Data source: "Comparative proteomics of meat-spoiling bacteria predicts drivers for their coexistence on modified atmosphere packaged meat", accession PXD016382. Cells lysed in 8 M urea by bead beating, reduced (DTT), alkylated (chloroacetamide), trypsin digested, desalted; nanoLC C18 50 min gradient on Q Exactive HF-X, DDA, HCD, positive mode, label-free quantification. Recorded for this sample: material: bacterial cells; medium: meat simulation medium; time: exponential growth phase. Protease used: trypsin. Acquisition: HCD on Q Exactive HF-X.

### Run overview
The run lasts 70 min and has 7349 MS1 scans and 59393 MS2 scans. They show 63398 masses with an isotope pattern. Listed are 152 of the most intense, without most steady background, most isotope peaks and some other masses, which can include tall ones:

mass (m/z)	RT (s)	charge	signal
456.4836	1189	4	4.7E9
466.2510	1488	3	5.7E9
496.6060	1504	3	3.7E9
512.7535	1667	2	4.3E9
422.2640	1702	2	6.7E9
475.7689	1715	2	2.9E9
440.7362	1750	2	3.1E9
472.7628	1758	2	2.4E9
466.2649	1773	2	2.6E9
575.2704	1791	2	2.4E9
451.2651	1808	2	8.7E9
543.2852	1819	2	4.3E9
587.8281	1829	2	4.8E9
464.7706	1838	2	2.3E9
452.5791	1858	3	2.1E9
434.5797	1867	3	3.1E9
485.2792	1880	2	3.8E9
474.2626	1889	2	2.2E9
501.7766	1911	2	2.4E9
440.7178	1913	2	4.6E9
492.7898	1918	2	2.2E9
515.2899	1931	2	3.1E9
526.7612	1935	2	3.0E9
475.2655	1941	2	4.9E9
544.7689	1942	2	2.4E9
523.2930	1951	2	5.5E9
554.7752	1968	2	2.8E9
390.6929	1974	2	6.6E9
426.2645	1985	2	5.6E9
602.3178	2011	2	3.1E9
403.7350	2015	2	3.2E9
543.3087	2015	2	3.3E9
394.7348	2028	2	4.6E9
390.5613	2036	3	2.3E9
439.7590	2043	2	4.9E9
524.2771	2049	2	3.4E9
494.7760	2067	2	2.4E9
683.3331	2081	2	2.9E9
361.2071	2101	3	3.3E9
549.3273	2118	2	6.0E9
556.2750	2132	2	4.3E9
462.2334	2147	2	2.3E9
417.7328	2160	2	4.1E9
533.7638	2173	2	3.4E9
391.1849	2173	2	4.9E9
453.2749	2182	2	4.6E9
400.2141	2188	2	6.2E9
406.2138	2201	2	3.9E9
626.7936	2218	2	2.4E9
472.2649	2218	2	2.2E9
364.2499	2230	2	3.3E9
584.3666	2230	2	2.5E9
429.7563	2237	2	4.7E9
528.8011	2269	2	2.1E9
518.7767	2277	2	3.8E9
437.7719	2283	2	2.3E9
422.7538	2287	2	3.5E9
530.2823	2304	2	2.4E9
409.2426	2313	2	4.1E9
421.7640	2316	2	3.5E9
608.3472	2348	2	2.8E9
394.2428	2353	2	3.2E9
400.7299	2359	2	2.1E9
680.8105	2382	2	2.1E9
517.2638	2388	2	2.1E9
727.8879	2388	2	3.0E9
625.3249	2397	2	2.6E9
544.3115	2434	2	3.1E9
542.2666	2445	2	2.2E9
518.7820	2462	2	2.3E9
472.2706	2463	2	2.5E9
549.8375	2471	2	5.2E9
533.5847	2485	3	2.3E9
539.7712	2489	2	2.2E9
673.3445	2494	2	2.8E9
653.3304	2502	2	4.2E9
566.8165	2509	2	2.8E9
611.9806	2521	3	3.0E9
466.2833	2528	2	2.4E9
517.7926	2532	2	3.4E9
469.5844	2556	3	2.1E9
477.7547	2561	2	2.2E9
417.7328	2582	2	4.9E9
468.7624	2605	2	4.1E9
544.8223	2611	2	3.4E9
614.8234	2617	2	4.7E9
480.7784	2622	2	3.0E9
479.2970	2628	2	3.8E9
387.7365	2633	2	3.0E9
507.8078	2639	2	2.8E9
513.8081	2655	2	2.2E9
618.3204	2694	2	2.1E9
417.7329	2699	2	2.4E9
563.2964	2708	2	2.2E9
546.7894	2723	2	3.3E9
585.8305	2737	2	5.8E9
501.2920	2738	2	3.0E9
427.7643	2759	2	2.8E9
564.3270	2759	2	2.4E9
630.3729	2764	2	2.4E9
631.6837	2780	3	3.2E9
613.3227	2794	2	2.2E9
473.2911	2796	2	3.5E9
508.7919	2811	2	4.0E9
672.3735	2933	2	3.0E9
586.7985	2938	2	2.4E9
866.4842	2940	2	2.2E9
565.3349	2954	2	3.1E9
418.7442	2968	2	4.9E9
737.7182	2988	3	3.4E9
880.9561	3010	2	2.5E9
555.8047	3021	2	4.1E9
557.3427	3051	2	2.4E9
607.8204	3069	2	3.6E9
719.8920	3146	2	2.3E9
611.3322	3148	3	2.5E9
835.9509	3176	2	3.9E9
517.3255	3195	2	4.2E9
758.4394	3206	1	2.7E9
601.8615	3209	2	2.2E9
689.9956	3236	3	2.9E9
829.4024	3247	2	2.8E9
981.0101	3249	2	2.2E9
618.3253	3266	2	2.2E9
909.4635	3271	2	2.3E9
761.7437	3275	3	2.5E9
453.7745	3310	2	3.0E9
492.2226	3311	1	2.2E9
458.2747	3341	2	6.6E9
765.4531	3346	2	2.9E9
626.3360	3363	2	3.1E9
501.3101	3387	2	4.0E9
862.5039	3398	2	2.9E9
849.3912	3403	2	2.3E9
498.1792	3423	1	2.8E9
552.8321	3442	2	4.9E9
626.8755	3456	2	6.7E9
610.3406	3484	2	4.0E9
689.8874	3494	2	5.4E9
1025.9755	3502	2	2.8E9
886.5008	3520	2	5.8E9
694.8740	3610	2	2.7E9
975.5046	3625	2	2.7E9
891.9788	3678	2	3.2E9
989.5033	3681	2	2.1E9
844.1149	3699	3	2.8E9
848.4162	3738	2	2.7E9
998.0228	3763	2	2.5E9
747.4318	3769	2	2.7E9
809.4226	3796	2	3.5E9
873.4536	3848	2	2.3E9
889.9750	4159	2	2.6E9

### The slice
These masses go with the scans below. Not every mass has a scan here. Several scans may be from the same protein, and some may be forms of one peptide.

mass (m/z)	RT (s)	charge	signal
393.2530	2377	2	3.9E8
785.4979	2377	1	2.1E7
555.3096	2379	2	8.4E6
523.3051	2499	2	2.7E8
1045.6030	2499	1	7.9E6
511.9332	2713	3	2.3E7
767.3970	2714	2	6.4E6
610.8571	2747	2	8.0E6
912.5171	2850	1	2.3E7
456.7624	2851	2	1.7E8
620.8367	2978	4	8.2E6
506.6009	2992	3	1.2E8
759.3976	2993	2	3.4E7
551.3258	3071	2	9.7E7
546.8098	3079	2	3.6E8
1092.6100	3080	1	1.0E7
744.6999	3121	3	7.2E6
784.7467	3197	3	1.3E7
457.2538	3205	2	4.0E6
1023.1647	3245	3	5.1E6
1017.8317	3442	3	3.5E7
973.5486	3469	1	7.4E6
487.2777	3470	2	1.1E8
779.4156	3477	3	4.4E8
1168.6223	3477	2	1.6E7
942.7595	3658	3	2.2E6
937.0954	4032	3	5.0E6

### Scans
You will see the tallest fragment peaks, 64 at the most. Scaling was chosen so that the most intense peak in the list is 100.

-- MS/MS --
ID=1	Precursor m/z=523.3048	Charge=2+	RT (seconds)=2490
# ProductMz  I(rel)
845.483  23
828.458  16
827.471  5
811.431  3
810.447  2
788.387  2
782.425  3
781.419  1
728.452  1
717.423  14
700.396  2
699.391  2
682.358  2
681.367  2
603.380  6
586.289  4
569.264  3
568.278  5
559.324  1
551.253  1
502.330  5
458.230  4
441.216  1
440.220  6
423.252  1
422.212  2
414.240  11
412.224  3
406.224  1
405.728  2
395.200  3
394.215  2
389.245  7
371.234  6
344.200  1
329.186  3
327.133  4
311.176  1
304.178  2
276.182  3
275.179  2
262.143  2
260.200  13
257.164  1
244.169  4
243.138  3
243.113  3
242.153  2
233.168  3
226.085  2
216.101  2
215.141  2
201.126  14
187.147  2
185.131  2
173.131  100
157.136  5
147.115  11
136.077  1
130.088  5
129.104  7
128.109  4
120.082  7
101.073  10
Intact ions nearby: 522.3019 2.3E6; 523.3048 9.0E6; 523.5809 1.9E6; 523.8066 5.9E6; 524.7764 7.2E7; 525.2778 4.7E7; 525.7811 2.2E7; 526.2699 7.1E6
First choice: SIQNTLEIK (near certain, 99%)
From: Glutamate--tRNA ligase (gltX, A0ABM9V7U8)
Ion assignments: y_1 (147.115), y_2 (260.200), y_3 (389.245), y_4 (502.330), y_5 (603.380), y_6 (717.423), y_7 (845.483), b_2 (201.126), b_3 (329.186), y_1-18 (129.104), y_1-17 (130.088), y_3-18 (371.234), y_6-17 (700.396), y_7-18 (827.471), y_7-17 (828.458), y_7-18^2 (414.240), b_3-18 (311.176), a_2 (173.131), int. TL-28 (187.147), int. TL (215.141), int. NT (216.101), int. IQ (242.153), int. QN (243.113), int. LE (243.138), int. NTLE (458.230), Q immonium (101.073)

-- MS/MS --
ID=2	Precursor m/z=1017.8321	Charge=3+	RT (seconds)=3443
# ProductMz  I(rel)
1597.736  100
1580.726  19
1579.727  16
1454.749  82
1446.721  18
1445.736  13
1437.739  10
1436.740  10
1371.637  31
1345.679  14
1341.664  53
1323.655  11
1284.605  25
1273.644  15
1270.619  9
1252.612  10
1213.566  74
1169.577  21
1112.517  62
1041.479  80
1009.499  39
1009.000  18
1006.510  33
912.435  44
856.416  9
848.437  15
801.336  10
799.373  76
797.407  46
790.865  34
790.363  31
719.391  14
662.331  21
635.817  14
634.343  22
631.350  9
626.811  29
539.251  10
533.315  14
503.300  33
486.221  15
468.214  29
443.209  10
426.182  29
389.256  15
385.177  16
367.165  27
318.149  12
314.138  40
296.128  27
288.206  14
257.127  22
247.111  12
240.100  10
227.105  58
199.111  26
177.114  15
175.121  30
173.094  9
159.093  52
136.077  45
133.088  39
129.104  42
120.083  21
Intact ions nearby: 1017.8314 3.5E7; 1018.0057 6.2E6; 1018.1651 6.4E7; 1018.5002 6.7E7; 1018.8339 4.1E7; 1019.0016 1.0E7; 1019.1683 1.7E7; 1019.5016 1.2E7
First choice: KVFSAWESAYTALPESATAEDYMNTIR (near certain, 99%)
From: Glutamate--tRNA ligase (gltX, A0ABM9V7U8)
Ion assignments: y_1 (175.121), y_2 (288.206), y_3 (389.256), y_4 (503.300), y_5 (634.343), y_6 (797.407), y_7 (912.435), y_8 (1041.479), y_9 (1112.517), y_10 (1213.566), y_11 (1284.605), y_12 (1371.637), y_14 (1597.736), y_14^2 (799.373), b_5 (533.315), b_6 (719.391), b_7 (848.437), b_9 (1006.510), b_10 (1169.577), b_11 (1270.619), b_11^2 (635.817), b_12 (1341.664), b_13 (1454.749), y_14-18 (1579.727), y_14-18^2 (790.363), y_14-17^2 (790.865), b_11-18 (1252.612), b_11-18^2 (626.811), b_12-18 (1323.655), b_12-18^2 (662.331), b_13-18 (1436.740), int. TA (173.094), int. PE-28 (199.111), int. PE (227.105), int. PES-18 (296.128), int. PES (314.138), int. PESA (385.177), F immonium (120.083), Y immonium (136.077), W immonium (159.093), b_13-18 13C (1437.739), y_14-18 13C (1580.726)
Likely interfering peptide: QQWFTADEADVLANEGLK (2+, m/z 1018.01): b_2 (257.127), b_3 (443.209), y_6 (631.350), y_12 (1273.644), y_14 (1445.736)

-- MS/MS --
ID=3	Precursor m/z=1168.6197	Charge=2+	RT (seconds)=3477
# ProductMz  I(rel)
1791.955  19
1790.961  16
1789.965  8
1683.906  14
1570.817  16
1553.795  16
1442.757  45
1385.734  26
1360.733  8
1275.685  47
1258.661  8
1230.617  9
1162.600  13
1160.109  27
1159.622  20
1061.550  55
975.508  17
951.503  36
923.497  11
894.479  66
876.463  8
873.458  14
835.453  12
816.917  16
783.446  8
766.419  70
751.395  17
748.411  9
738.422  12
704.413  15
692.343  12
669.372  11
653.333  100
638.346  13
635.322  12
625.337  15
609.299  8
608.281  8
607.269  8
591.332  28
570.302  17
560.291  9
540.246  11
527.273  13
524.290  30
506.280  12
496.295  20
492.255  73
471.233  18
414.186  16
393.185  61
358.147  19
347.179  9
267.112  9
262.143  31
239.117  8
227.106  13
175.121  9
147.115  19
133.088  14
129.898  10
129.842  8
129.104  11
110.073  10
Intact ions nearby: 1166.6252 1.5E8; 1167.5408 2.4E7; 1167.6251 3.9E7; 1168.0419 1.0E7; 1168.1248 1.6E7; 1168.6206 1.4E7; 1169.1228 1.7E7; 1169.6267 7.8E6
First choice: IATTHEIQGPNLPEMLVVMDK (near certain, 99%)
From: Glutamate--tRNA ligase (gltX, A0ABM9V7U8)
Ion assignments: y_1 (147.115), y_2 (262.143), y_3 (393.185), y_4 (492.255), y_6 (704.413), y_7 (835.453), y_9 (1061.550), y_12 (1385.734), y_13 (1442.757), y_14 (1570.817), y_15 (1683.906), y_17^2 (975.508), b_5 (524.290), b_6 (653.333), b_7 (766.419), b_8 (894.479), b_9 (951.503), b_11 (1162.600), b_12 (1275.685), b_12^2 (638.346), b_14^2 (751.395), b_15^2 (816.917), b_16^2 (873.458), y_1-18 (129.104), y_14-17 (1553.795), b_5-18 (506.280), b_6-18 (635.322), b_7-18 (748.411), b_8-18 (876.463), b_12-17 (1258.661), a_5 (496.295), a_6 (625.337), a_7 (738.422), parent-18^2 (1159.622), parent-17^2 (1160.109), int. PE (227.106), int. TH (239.117), int. HE (267.112), int. PEM (358.147), int. LPEM (471.233), int. PEMLV (570.302), int. PEMLVV (669.372), H immonium (110.073)

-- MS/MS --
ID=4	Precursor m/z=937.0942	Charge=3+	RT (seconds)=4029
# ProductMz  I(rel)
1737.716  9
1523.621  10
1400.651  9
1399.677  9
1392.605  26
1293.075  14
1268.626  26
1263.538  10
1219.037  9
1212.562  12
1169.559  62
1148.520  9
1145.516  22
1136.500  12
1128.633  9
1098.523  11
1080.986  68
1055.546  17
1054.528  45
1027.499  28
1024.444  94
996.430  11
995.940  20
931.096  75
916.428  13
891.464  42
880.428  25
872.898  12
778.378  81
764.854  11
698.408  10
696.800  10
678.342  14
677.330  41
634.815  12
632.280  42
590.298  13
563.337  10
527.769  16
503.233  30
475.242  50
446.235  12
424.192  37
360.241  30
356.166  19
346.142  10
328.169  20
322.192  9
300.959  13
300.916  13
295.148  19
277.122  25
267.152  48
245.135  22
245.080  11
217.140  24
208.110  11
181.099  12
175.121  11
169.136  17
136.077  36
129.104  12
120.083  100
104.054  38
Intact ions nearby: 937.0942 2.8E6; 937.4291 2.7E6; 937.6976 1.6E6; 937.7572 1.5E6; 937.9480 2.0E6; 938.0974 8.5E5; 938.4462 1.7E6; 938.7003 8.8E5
First choice: QPFFELGDMTDEMVDYLTSDDGRK (near certain, 99%)
From: Glutamate--tRNA ligase (gltX, A0ABM9V7U8)
Ion assignments: y_3 (360.241), y_5 (590.298), y_6 (677.330), y_7 (778.378), y_8 (891.464), y_8^2 (446.235), y_9 (1054.528), y_9^2 (527.769), y_10 (1169.559), y_11 (1268.626), y_11^2 (634.815), y_12 (1399.677), y_13^2 (764.854), y_15^2 (872.898), y_17^2 (995.940), y_18^2 (1024.444), y_19^2 (1080.986), y_20^2 (1145.516), y_21^2 (1219.037), y_1-18 (129.104), y_20-18^2 (1136.500), b_2-18 (208.110), b_3-17 (356.166), b_4-17 (503.233), b_5-17 (632.280), b_8-18 (916.428), b_10-18 (1148.520), b_11-18 (1263.538), b_12-18 (1392.605), b_13-18 (1523.621), b_15-18 (1737.716), parent-18^3 (931.096), int. DE (245.080), int. FF-28 (267.152), int. FE (277.122), int. FF (295.148), int. FFE (424.192), M immonium (104.054), F immonium (120.083), Y immonium (136.077)

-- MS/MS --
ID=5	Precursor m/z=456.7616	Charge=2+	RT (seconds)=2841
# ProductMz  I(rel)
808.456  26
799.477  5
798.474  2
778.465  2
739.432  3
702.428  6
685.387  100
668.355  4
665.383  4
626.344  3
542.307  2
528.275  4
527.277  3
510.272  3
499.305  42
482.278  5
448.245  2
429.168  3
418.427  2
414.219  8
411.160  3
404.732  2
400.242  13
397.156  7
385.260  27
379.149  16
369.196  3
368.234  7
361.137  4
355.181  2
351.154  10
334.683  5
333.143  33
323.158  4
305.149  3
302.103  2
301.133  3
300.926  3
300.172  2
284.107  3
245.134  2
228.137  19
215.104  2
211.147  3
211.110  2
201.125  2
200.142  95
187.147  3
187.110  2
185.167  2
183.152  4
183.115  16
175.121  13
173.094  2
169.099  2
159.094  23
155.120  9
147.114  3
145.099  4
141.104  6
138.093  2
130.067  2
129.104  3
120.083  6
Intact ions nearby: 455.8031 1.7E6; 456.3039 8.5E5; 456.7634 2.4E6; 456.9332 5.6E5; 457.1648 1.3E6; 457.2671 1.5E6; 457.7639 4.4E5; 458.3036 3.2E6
First choice: NLWNPIR (near certain, 99%)
From: Glutamate--tRNA ligase (gltX, A0ABM9V7U8)
Ion assignments: y_1 (175.121), y_3 (385.260), y_4 (499.305), y_5 (685.387), y_6 (798.474), b_2 (228.137), b_3 (414.219), y_3-17 (368.234), y_4-17 (482.278), y_5-17 (668.355), y_5-17^2 (334.683), b_2-17 (211.110), a_2 (200.142), parent-17^2 (448.245), int. PI-28 (183.152), int. PI (211.147), int. WN (301.133), W immonium (159.094)

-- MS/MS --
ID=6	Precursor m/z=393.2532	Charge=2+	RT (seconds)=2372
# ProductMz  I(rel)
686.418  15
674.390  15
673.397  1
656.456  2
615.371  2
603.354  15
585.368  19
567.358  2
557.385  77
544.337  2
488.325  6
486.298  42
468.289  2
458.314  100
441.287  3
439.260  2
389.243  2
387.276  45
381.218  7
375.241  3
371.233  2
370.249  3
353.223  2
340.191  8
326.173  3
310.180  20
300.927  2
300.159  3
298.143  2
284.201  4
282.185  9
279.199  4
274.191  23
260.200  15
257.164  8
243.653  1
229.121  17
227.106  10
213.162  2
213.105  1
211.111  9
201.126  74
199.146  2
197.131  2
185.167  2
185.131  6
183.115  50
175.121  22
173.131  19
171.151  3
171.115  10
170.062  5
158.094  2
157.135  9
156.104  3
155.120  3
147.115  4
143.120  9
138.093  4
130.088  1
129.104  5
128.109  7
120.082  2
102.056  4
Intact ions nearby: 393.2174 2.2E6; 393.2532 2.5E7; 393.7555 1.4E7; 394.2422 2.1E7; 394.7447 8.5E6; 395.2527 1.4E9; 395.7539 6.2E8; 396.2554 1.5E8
First choice: EVVALVR (near certain, 99%)
From: Glutamate--tRNA ligase (gltX, A0ABM9V7U8)
Ion assignments: y_1 (175.121), y_2 (274.191), y_3 (387.276), y_4 (458.314), y_5 (557.385), y_5^2 (279.199), y_6 (656.456), b_2 (229.121), y_1-17 (158.094), y_2-17 (257.164), y_3-17 (370.249), y_4-17 (441.287), b_2-18 (211.111), b_3-18 (310.180), b_4-18 (381.218), a_1 (102.056), a_2 (201.126), int. VA-28 (143.120), int. AL-28 (157.135), int. VA (171.115), int. VV-28 (171.151), int. AL (185.131), int. LV-28 (185.167), int. VV (199.146), int. LV (213.162), int. VAL (284.201)
Likely interfering peptide: VTVPEIK (2+, m/z 393.25): y_1 (147.115), y_2 (260.200), y_3 (389.243), y_4 (486.298), y_5 (585.368), y_6 (686.418)

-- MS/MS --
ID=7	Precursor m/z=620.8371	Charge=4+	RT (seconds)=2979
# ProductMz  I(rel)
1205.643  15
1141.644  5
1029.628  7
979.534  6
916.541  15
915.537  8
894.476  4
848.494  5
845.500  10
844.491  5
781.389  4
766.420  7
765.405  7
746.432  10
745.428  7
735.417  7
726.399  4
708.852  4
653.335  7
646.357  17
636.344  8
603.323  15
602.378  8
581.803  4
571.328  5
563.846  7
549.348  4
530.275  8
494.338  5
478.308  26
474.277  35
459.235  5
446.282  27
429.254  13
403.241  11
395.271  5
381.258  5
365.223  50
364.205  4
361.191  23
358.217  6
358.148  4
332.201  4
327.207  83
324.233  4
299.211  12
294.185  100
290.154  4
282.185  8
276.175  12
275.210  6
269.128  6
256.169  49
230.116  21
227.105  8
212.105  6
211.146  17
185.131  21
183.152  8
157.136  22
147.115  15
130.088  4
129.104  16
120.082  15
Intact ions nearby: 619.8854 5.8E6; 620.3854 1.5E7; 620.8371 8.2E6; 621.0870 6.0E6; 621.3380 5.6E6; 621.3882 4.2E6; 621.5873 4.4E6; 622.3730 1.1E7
Against scan 3, this peptide measures about 144.09 Da heavier. The peaks in common include scan 3's b_6, b_7, b_8 and y_1. Shifted by that mass: that scan's y_4 to 636.344 (y_5 here), y_6 to 848.494 (y_7 here), y_7 to 979.534 (y_8 here), y_9 to 1205.643 (y_10 here).
First choice: IATTHEIQGPNLPEMLVVM[Oxidation]DKK (near certain, 99%)
From: Glutamate--tRNA ligase (gltX, A0ABM9V7U8)
Ion assignments: y_1 (147.115), y_2 (275.210), y_5 (636.344), y_6 (735.417), y_7 (848.494), y_8 (979.534), y_10 (1205.643), y_10^2 (603.323), y_13^2 (765.405), b_2 (185.131), b_6 (653.335), b_7 (766.420), b_8 (894.476), b_11^2 (581.803), y_1-18 (129.104), y_1-17 (130.088), y_10-64 (1141.644), y_10-64^2 (571.328), a_2 (157.136)

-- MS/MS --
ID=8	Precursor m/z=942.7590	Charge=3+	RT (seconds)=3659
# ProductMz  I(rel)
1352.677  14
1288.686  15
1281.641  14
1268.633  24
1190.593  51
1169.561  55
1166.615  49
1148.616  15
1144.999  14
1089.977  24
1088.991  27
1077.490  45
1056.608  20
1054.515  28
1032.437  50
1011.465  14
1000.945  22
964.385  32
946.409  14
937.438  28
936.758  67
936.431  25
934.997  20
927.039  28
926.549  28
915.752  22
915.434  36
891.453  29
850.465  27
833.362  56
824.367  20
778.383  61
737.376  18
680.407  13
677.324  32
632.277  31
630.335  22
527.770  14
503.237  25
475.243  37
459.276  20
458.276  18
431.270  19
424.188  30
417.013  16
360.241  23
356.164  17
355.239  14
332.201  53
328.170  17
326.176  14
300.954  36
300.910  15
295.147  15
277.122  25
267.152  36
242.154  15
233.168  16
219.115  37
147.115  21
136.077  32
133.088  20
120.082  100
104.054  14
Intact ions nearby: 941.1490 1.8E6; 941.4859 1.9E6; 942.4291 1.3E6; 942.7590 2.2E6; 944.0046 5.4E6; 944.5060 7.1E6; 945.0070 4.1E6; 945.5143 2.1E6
First choice: QPFFELGDM[Oxidation]TDEMVDYLTSDDGRK with an M+1 precursor (toss-up, 50%) / QPFFELGDMTDEM[Oxidation]VDYLTSDDGRK with an M+1 precursor (long shot, 35%) / Q[Deamidated]PFFELGDM[Oxidation]TDEMVDYLTSDDGRK (long shot, 5%)
From: Glutamate--tRNA ligase (gltX, A0ABM9V7U8)
Ion assignments (top candidate): y_1 (147.115), y_3 (360.241), y_6 (677.324), y_7 (778.383), y_8 (891.453), y_9 (1054.515), y_9^2 (527.770), y_10 (1169.561), y_11 (1268.633), y_16^2 (946.409), y_18^2 (1032.437), y_19^2 (1088.991), y_20-17^2 (1144.999), b_3-17 (356.164), b_4-17 (503.237), b_5-17 (632.277), parent-18^3 (936.431), parent-17^3 (936.758), M immonium (104.054), F immonium (120.082), Y immonium (136.077)

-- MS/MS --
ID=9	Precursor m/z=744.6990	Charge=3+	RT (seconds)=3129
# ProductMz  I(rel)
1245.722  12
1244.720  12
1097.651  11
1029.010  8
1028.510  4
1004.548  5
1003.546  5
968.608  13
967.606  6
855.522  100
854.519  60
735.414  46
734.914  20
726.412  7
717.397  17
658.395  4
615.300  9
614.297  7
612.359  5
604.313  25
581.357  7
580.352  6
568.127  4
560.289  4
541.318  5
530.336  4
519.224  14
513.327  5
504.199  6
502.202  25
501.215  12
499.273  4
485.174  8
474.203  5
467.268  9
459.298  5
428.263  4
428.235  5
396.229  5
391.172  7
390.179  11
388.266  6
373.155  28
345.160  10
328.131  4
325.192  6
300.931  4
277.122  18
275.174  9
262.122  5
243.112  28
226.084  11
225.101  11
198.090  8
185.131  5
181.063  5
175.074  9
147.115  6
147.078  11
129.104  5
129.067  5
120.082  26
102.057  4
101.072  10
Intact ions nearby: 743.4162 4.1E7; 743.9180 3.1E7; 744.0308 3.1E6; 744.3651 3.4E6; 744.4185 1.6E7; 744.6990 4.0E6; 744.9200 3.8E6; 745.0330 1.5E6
First choice: none found

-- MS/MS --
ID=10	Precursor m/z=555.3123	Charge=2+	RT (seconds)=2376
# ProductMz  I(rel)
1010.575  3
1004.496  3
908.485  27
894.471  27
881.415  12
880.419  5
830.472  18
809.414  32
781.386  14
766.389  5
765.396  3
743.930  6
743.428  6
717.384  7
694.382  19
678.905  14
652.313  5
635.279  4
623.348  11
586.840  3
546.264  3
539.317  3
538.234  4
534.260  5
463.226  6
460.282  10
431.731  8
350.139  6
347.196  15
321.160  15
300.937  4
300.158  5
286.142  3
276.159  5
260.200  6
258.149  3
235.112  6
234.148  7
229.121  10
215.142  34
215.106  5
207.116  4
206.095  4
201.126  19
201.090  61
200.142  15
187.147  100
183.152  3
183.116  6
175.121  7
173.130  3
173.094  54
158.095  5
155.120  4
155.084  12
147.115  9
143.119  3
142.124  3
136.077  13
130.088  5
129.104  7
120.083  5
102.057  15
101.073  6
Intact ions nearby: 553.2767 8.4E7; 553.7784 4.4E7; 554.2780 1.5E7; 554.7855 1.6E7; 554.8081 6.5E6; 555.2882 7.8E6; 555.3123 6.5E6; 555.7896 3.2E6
First choice: TILSTM[Oxidation]ADIK with an M+1 precursor (toss-up, 45%)
From: Glutamate--tRNA ligase (gltX, A0ABM9V7U8), if the peptide is right
Ion assignments: y_1 (147.115), y_2 (260.200), y_7 (781.386), y_8 (894.471), b_2 (215.142), y_1-18 (129.104), y_1-17 (130.088), y_7-64 (717.384), y_8-64 (830.472), a_2 (187.147), int. ADI (300.158)

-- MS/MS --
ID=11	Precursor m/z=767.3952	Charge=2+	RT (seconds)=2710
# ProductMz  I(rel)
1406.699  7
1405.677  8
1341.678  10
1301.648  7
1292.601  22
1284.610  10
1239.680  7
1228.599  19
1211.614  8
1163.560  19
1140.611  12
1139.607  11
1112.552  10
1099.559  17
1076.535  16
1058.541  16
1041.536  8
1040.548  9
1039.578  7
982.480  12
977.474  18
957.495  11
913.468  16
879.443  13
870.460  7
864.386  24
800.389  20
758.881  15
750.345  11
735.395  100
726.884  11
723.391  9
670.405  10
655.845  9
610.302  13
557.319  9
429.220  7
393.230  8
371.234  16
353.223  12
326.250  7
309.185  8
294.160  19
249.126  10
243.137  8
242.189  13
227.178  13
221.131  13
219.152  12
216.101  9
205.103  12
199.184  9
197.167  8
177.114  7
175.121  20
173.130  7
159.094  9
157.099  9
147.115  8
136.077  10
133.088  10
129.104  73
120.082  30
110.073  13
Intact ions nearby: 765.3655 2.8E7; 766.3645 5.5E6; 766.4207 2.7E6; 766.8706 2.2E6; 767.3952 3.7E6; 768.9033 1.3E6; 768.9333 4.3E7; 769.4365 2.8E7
First choice: KLEWINNQWM[Oxidation]R (near certain, 99%)
From: Glutamate--tRNA ligase (gltX, A0ABM9V7U8)
Ion assignments: y_1 (175.121), y_5 (750.345), y_6 (864.386), y_7 (977.474), y_8 (1163.560), y_9 (1292.601), y_10 (1405.677), b_2 (242.189), b_3 (371.234), b_4 (557.319), b_5 (670.405), y_6-64 (800.389), y_8-64 (1099.559), y_9-64 (1228.599), b_3-18 (353.223), parent-64^2 (735.395), parent-17^2 (758.881), int. LEW (429.220), W immonium (159.094)

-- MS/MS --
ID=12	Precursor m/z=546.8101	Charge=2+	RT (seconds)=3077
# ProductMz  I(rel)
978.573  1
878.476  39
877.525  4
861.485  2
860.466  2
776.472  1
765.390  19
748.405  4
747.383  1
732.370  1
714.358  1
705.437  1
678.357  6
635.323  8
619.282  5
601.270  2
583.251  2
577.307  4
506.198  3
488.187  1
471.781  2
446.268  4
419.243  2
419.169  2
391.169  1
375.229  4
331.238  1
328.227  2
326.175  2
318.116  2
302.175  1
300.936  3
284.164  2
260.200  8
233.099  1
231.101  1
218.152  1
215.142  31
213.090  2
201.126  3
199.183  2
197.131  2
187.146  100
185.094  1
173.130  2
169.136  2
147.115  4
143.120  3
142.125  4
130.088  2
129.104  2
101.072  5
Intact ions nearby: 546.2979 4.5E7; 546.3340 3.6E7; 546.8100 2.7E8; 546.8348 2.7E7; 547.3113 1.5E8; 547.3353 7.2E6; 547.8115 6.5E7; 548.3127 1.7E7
First choice: TILSTMADIK (near certain, 99%)
From: Glutamate--tRNA ligase (gltX, A0ABM9V7U8)
Ion assignments: y_1 (147.115), y_2 (260.200), y_3 (375.229), y_4 (446.268), y_5 (577.307), y_6 (678.357), y_7 (765.390), y_8 (878.476), b_2 (215.142), b_3 (328.227), y_1-18 (129.104), y_1-17 (130.088), y_7-18 (747.383), y_8-18 (860.466), b_2-18 (197.131), a_2 (187.146), int. LS-28 (173.130), int. LS (201.126), int. TM (233.099), int. LST-18 (284.164), int. LST (302.175), int. MAD (318.116), int. STMA (391.169)
Likely interfering peptide: LTTANLFLAK (2+, m/z 546.34): y_2 (218.152), y_3 (331.238), y_6 (705.437), y_7 (776.472), y_8 (877.525), y_9 (978.573)

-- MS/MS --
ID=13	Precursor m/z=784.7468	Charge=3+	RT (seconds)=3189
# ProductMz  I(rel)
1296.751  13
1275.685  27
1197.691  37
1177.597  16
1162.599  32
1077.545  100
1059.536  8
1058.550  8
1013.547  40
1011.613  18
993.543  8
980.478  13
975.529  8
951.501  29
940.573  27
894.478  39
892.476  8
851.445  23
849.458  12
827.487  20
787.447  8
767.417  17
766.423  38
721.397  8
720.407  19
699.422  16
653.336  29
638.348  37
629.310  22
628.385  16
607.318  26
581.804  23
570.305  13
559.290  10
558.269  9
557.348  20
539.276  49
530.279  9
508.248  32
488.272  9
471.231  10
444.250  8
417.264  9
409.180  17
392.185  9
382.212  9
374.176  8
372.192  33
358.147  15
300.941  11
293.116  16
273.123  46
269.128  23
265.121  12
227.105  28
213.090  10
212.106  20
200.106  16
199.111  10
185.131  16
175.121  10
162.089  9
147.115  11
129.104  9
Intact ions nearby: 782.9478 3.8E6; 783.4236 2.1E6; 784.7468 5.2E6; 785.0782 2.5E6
Against scan 3, the neutral mass is about 15.99 Da heavier. Recurring here: that scan's b_6, b_7, b_8, b_9, b_11, b_12, b_12^2 and y_1. Moved by the same mass: scan 3's y_3 to 409.180, y_4 to 508.248, y_6 to 720.407, y_7 to 851.445, y_9 to 1077.545.
First choice: IATTHEIQGPNLPEMLVVM[Oxidation]DK (near certain, 99%)
From: Glutamate--tRNA ligase (gltX, A0ABM9V7U8)
Ion assignments: y_1 (147.115), y_3 (409.180), y_4 (508.248), y_5 (607.318), y_6 (720.407), y_7 (851.445), y_9 (1077.545), y_9^2 (539.276), b_2 (185.131), b_6 (653.336), b_7 (766.423), b_8 (894.478), b_9 (951.501), b_11 (1162.599), b_11^2 (581.804), b_12 (1275.685), b_12^2 (638.348), y_1-18 (129.104), y_4-64 (444.250), y_7-64 (787.447), y_9-64 (1013.547), y_9-18 (1059.536), int. PE-28 (199.111), int. PN (212.106), int. PE (227.105), int. GPN (269.128), int. PEM (358.147), int. EML (374.176), int. GPNL (382.212), int. LPEM (471.231), int. PEMLV (570.305)

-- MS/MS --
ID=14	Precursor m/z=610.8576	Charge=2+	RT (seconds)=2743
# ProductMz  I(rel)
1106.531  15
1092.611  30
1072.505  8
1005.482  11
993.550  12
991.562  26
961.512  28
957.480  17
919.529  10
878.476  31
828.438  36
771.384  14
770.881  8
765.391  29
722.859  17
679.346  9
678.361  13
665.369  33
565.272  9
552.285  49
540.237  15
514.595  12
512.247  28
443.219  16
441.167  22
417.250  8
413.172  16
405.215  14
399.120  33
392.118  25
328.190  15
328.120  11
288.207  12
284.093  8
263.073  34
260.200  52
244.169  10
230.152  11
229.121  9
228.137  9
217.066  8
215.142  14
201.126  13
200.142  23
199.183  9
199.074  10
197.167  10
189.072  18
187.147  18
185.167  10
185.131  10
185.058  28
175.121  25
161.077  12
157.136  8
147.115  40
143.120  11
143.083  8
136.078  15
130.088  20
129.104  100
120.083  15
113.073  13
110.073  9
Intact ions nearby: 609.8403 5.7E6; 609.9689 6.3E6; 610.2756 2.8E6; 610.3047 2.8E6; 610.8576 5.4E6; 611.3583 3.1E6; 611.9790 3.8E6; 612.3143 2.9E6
Relative to scan 12, this peptide measures about 128.10 Da heavier. Recurring here: scan 12's y_1, y_2, y_6, y_7 and y_8.
First choice: KTILSTMADIK (near certain, 99%)
From: Glutamate--tRNA ligase (gltX, A0ABM9V7U8)
Ion assignments: y_1 (147.115), y_2 (260.200), y_6 (678.361), y_7 (765.391), y_8 (878.476), y_9 (991.562), y_10 (1092.611), b_2 (230.152), b_9 (961.512), y_1-18 (129.104), y_1-17 (130.088)
Likely interfering peptide: M[Oxidation]DEYIFTER (2+, m/z 610.28): y_1 (175.121), b_2 (263.073), b_3 (392.118), y_3 (405.215), y_4 (552.285), y_5 (665.369), y_6 (828.438), y_7 (957.480), y_8 (1072.505)

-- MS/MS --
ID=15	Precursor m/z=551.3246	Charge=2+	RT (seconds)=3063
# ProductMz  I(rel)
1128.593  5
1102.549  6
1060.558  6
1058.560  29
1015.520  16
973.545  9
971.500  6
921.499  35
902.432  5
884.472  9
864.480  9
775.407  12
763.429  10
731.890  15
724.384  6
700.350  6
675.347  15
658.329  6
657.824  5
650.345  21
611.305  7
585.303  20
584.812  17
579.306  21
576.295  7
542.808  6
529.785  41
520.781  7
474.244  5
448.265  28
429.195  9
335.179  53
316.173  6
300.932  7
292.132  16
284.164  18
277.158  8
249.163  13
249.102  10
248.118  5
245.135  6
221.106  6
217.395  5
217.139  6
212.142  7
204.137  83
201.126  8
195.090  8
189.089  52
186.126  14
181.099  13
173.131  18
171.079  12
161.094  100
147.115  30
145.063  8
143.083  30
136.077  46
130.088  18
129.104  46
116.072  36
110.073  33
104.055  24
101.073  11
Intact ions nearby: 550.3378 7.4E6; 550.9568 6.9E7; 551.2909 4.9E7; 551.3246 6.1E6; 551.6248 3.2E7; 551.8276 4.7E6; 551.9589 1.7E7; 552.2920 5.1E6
First choice: KDWLAEVIK (very likely, 90%)
From: Glutamate--tRNA ligase (gltX, A0ABM9V7U8)
Ion assignments: y_1 (147.115), y_8 (973.545), y_1-18 (129.104), y_1-17 (130.088), parent-17^2 (542.808)

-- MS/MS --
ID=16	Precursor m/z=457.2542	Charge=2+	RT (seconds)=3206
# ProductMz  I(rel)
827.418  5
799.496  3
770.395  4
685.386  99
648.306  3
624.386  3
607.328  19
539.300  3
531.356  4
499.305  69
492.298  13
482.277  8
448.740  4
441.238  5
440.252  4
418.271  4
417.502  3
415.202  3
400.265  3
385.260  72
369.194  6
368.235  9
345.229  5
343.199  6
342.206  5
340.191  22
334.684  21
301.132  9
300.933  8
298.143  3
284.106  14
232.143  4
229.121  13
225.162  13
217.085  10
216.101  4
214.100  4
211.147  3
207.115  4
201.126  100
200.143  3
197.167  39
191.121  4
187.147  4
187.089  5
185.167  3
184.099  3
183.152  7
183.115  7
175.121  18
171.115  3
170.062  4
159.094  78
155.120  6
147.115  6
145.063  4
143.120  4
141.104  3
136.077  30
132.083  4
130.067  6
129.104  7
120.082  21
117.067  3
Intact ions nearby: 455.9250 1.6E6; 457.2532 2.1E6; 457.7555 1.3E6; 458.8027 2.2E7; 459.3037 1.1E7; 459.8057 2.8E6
Against scan 5, the neutral mass is about 0.99 Da heavier. Recurring here: that scan's y_1, y_3, y_4 and y_5. Moved by the same mass: scan 5's b_2 to 229.121, b_3 to 415.202.
First choice: N[Deamidated]LWNPIR (very likely, 90%)
From: Glutamate--tRNA ligase (gltX, A0ABM9V7U8)
Ion assignments: y_1 (175.121), y_3 (385.260), y_4 (499.305), y_5 (685.386), y_5^2 (343.199), b_2 (229.121), b_3 (415.202), y_3-17 (368.235), y_4-17 (482.277), y_5-17^2 (334.684), a_2 (201.126), parent-17^2 (448.740), int. PI-28 (183.152), int. PI (211.147), int. WN (301.132), W immonium (159.094)

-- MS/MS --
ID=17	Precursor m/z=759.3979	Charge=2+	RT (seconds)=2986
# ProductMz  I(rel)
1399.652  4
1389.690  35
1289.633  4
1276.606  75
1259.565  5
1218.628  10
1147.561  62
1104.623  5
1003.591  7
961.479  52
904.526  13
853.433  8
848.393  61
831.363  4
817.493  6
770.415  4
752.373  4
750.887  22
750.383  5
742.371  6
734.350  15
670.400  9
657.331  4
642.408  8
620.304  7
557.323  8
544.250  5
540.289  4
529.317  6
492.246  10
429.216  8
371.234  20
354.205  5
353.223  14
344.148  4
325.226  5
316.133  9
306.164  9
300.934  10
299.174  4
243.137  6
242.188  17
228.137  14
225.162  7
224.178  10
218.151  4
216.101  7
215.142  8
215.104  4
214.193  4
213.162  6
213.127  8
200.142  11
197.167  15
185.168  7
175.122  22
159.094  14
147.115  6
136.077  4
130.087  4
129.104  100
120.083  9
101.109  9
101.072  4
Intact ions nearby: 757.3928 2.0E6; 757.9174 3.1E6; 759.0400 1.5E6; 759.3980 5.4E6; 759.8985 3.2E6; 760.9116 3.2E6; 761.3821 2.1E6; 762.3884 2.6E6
Compared with scan 11, the neutral mass is about 15.99 Da lighter. The peaks in common include scan 11's b_2, b_3, b_5 and y_1. Moved by the same mass: scan 11's y_5 to 734.350, y_6 to 848.393, y_7 to 961.479, y_8 to 1147.561, y_9 to 1276.606.
First choice: KLEWINNQWMR (near certain, 99%)
From: Glutamate--tRNA ligase (gltX, A0ABM9V7U8)
Ion assignments: y_1 (175.122), y_2 (306.164), y_3 (492.246), y_4 (620.304), y_5 (734.350), y_6 (848.393), y_7 (961.479), y_8 (1147.561), y_9 (1276.606), y_10 (1389.690), b_2 (242.188), b_3 (371.234), b_5 (670.400), y_6-17 (831.363), b_2-18 (224.178), b_2-17 (225.162), b_3-18 (353.223), b_3-17 (354.205), b_4-17 (540.289), a_1 (101.109), a_2 (214.193), a_5 (642.408), parent-17^2 (750.887), int. IN-28 (200.142), int. LE-28 (215.142), int. IN (228.137), int. LE (243.137), int. EW (316.133), int. LEW (429.216), Q immonium (101.072), W immonium (159.094)

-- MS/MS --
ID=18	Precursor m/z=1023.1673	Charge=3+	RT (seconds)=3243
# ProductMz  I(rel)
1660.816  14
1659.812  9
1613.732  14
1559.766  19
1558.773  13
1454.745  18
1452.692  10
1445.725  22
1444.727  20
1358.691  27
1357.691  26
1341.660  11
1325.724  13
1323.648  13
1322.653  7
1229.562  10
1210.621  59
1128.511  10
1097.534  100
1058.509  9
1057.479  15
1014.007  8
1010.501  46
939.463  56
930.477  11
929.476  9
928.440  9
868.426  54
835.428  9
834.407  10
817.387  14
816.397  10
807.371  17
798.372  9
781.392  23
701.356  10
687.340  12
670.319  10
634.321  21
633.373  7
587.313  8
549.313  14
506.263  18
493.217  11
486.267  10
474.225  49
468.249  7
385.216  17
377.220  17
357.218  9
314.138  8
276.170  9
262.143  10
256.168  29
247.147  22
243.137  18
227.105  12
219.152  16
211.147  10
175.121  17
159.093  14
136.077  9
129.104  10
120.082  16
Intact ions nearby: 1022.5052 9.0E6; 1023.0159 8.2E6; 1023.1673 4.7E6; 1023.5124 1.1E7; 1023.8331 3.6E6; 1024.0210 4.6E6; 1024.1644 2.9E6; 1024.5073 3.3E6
Compared with scan 2, the neutral mass is about 16.01 Da heavier. Recurring here: scan 2's b_12, b_13 and y_1. Shifted by that mass: scan 2's y_7 to 928.440, y_8 to 1057.479, y_9 to 1128.511, y_10 to 1229.562, y_14 to 1613.732.
First choice: KVFSAWESAYTALPESATAEDYM[Oxidation]NTIR (toss-up, 60%)
From: Glutamate--tRNA ligase (gltX, A0ABM9V7U8), if the peptide is right
Ion assignments: y_1 (175.121), y_7 (928.440), y_8 (1057.479), y_9 (1128.511), y_10 (1229.562), y_14 (1613.732), y_14^2 (807.371), b_12 (1341.660), b_13 (1454.745), y_4-17 (486.267), y_14-18^2 (798.372), b_2-17 (211.147), b_12-18 (1323.648), F immonium (120.082), Y immonium (136.077), W immonium (159.093)
Likely interfering peptide: AALETNSFLSAASFQETTR (2+, m/z 1022.52): b_3 (256.168), y_2 (276.170), y_3 (377.220), b_4 (385.216), y_4 (506.263), y_5 (634.321), b_7 (687.340), y_6 (781.392), b_8 (834.407), y_7 (868.426), y_8 (939.463), y_9 (1010.501), y_10 (1097.534), y_11 (1210.621), y_12 (1357.691), y_13 (1444.727), y_14 (1558.773), y_15 (1659.812)

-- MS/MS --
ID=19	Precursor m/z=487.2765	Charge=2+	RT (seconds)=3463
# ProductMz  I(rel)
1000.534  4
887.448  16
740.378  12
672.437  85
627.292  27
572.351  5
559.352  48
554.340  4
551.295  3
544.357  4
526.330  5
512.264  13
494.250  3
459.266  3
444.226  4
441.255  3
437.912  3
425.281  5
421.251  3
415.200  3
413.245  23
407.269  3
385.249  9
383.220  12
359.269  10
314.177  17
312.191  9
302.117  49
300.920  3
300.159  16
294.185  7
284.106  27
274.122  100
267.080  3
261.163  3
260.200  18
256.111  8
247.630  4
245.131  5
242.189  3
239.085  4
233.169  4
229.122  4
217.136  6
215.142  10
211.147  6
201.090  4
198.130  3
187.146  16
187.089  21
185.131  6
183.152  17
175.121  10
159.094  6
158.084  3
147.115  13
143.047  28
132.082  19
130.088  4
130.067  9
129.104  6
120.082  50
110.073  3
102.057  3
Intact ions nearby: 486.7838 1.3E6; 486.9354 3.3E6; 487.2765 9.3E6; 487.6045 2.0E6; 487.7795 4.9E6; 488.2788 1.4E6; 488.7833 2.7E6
First choice: DWLAEVIK (near certain, 99%)
From: Glutamate--tRNA ligase (gltX, A0ABM9V7U8)
Ion assignments: y_1 (147.115), y_2 (260.200), y_3 (359.269), y_5 (559.352), y_6 (672.437), b_2 (302.117), b_3 (415.200), y_1-18 (129.104), y_1-17 (130.088), y_2-18 (242.189), y_7-17^2 (421.251), b_2-18 (284.106), a_2 (274.122), int. LA (185.131), int. AE (201.090), int. EV (229.122), int. AEV (300.159), int. LAE (314.177), int. LAEV (413.245), E immonium (102.057), W immonium (159.094)
Likely interfering peptide: FPITIFLDEAHR (3+, m/z 486.94): y_1 (175.121), b_2 (245.131), y_3 (383.220), b_4 (459.266), y_4 (512.264), b_5 (572.351), y_5 (627.292), y_6 (740.378), y_7 (887.448), y_8 (1000.534)

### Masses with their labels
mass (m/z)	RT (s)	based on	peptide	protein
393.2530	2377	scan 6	EVVALVR	gltX
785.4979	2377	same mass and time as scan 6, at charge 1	EVVALVR	gltX
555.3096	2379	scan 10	TILSTM[Oxidation]ADIK with an M+1 precursor (only a guess)	gltX, if the peptide is right
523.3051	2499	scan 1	SIQNTLEIK	gltX
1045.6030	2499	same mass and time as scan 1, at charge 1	SIQNTLEIK	gltX
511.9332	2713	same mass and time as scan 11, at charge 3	KLEWINNQWM[Oxidation]R	gltX
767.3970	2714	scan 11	KLEWINNQWM[Oxidation]R	gltX
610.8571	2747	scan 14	KTILSTMADIK	gltX
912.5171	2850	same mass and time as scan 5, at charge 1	NLWNPIR	gltX
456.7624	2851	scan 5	NLWNPIR	gltX
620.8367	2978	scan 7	IATTHEIQGPNLPEMLVVM[Oxidation]DKK	gltX
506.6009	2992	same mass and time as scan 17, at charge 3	KLEWINNQWMR	gltX
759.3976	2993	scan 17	KLEWINNQWMR	gltX
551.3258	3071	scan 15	KDWLAEVIK	gltX
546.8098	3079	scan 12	TILSTMADIK	gltX
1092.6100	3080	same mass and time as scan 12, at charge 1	TILSTMADIK	gltX
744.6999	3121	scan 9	unknown	-
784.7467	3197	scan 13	IATTHEIQGPNLPEMLVVM[Oxidation]DK	gltX
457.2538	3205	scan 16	N[Deamidated]LWNPIR	gltX
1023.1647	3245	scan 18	KVFSAWESAYTALPESATAEDYM[Oxidation]NTIR (uncertain)	gltX, if the peptide is right
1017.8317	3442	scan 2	KVFSAWESAYTALPESATAEDYMNTIR	gltX
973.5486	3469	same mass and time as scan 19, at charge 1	DWLAEVIK	gltX
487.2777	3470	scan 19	DWLAEVIK	gltX
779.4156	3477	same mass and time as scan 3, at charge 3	IATTHEIQGPNLPEMLVVMDK	gltX
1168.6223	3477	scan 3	IATTHEIQGPNLPEMLVVMDK	gltX
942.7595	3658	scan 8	QPFFELGDM[Oxidation]TDEMVDYLTSDDGRK with an M+1 precursor (modification uncertain)	gltX
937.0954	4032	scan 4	QPFFELGDMTDEMVDYLTSDDGRK	gltX

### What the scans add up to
- Scans 1, 2, 3, 4, 5, 6, 7, 8, 11, 12, 13, 14, 15, 16, 17 and 19: 12 peptides of Glutamate--tRNA ligase (gltX, A0ABM9V7U8). These scans cover residues 328-338, 367-375, 387-452 and 455-493 of its 498 residues. Scans 10 and 18 may belong here too.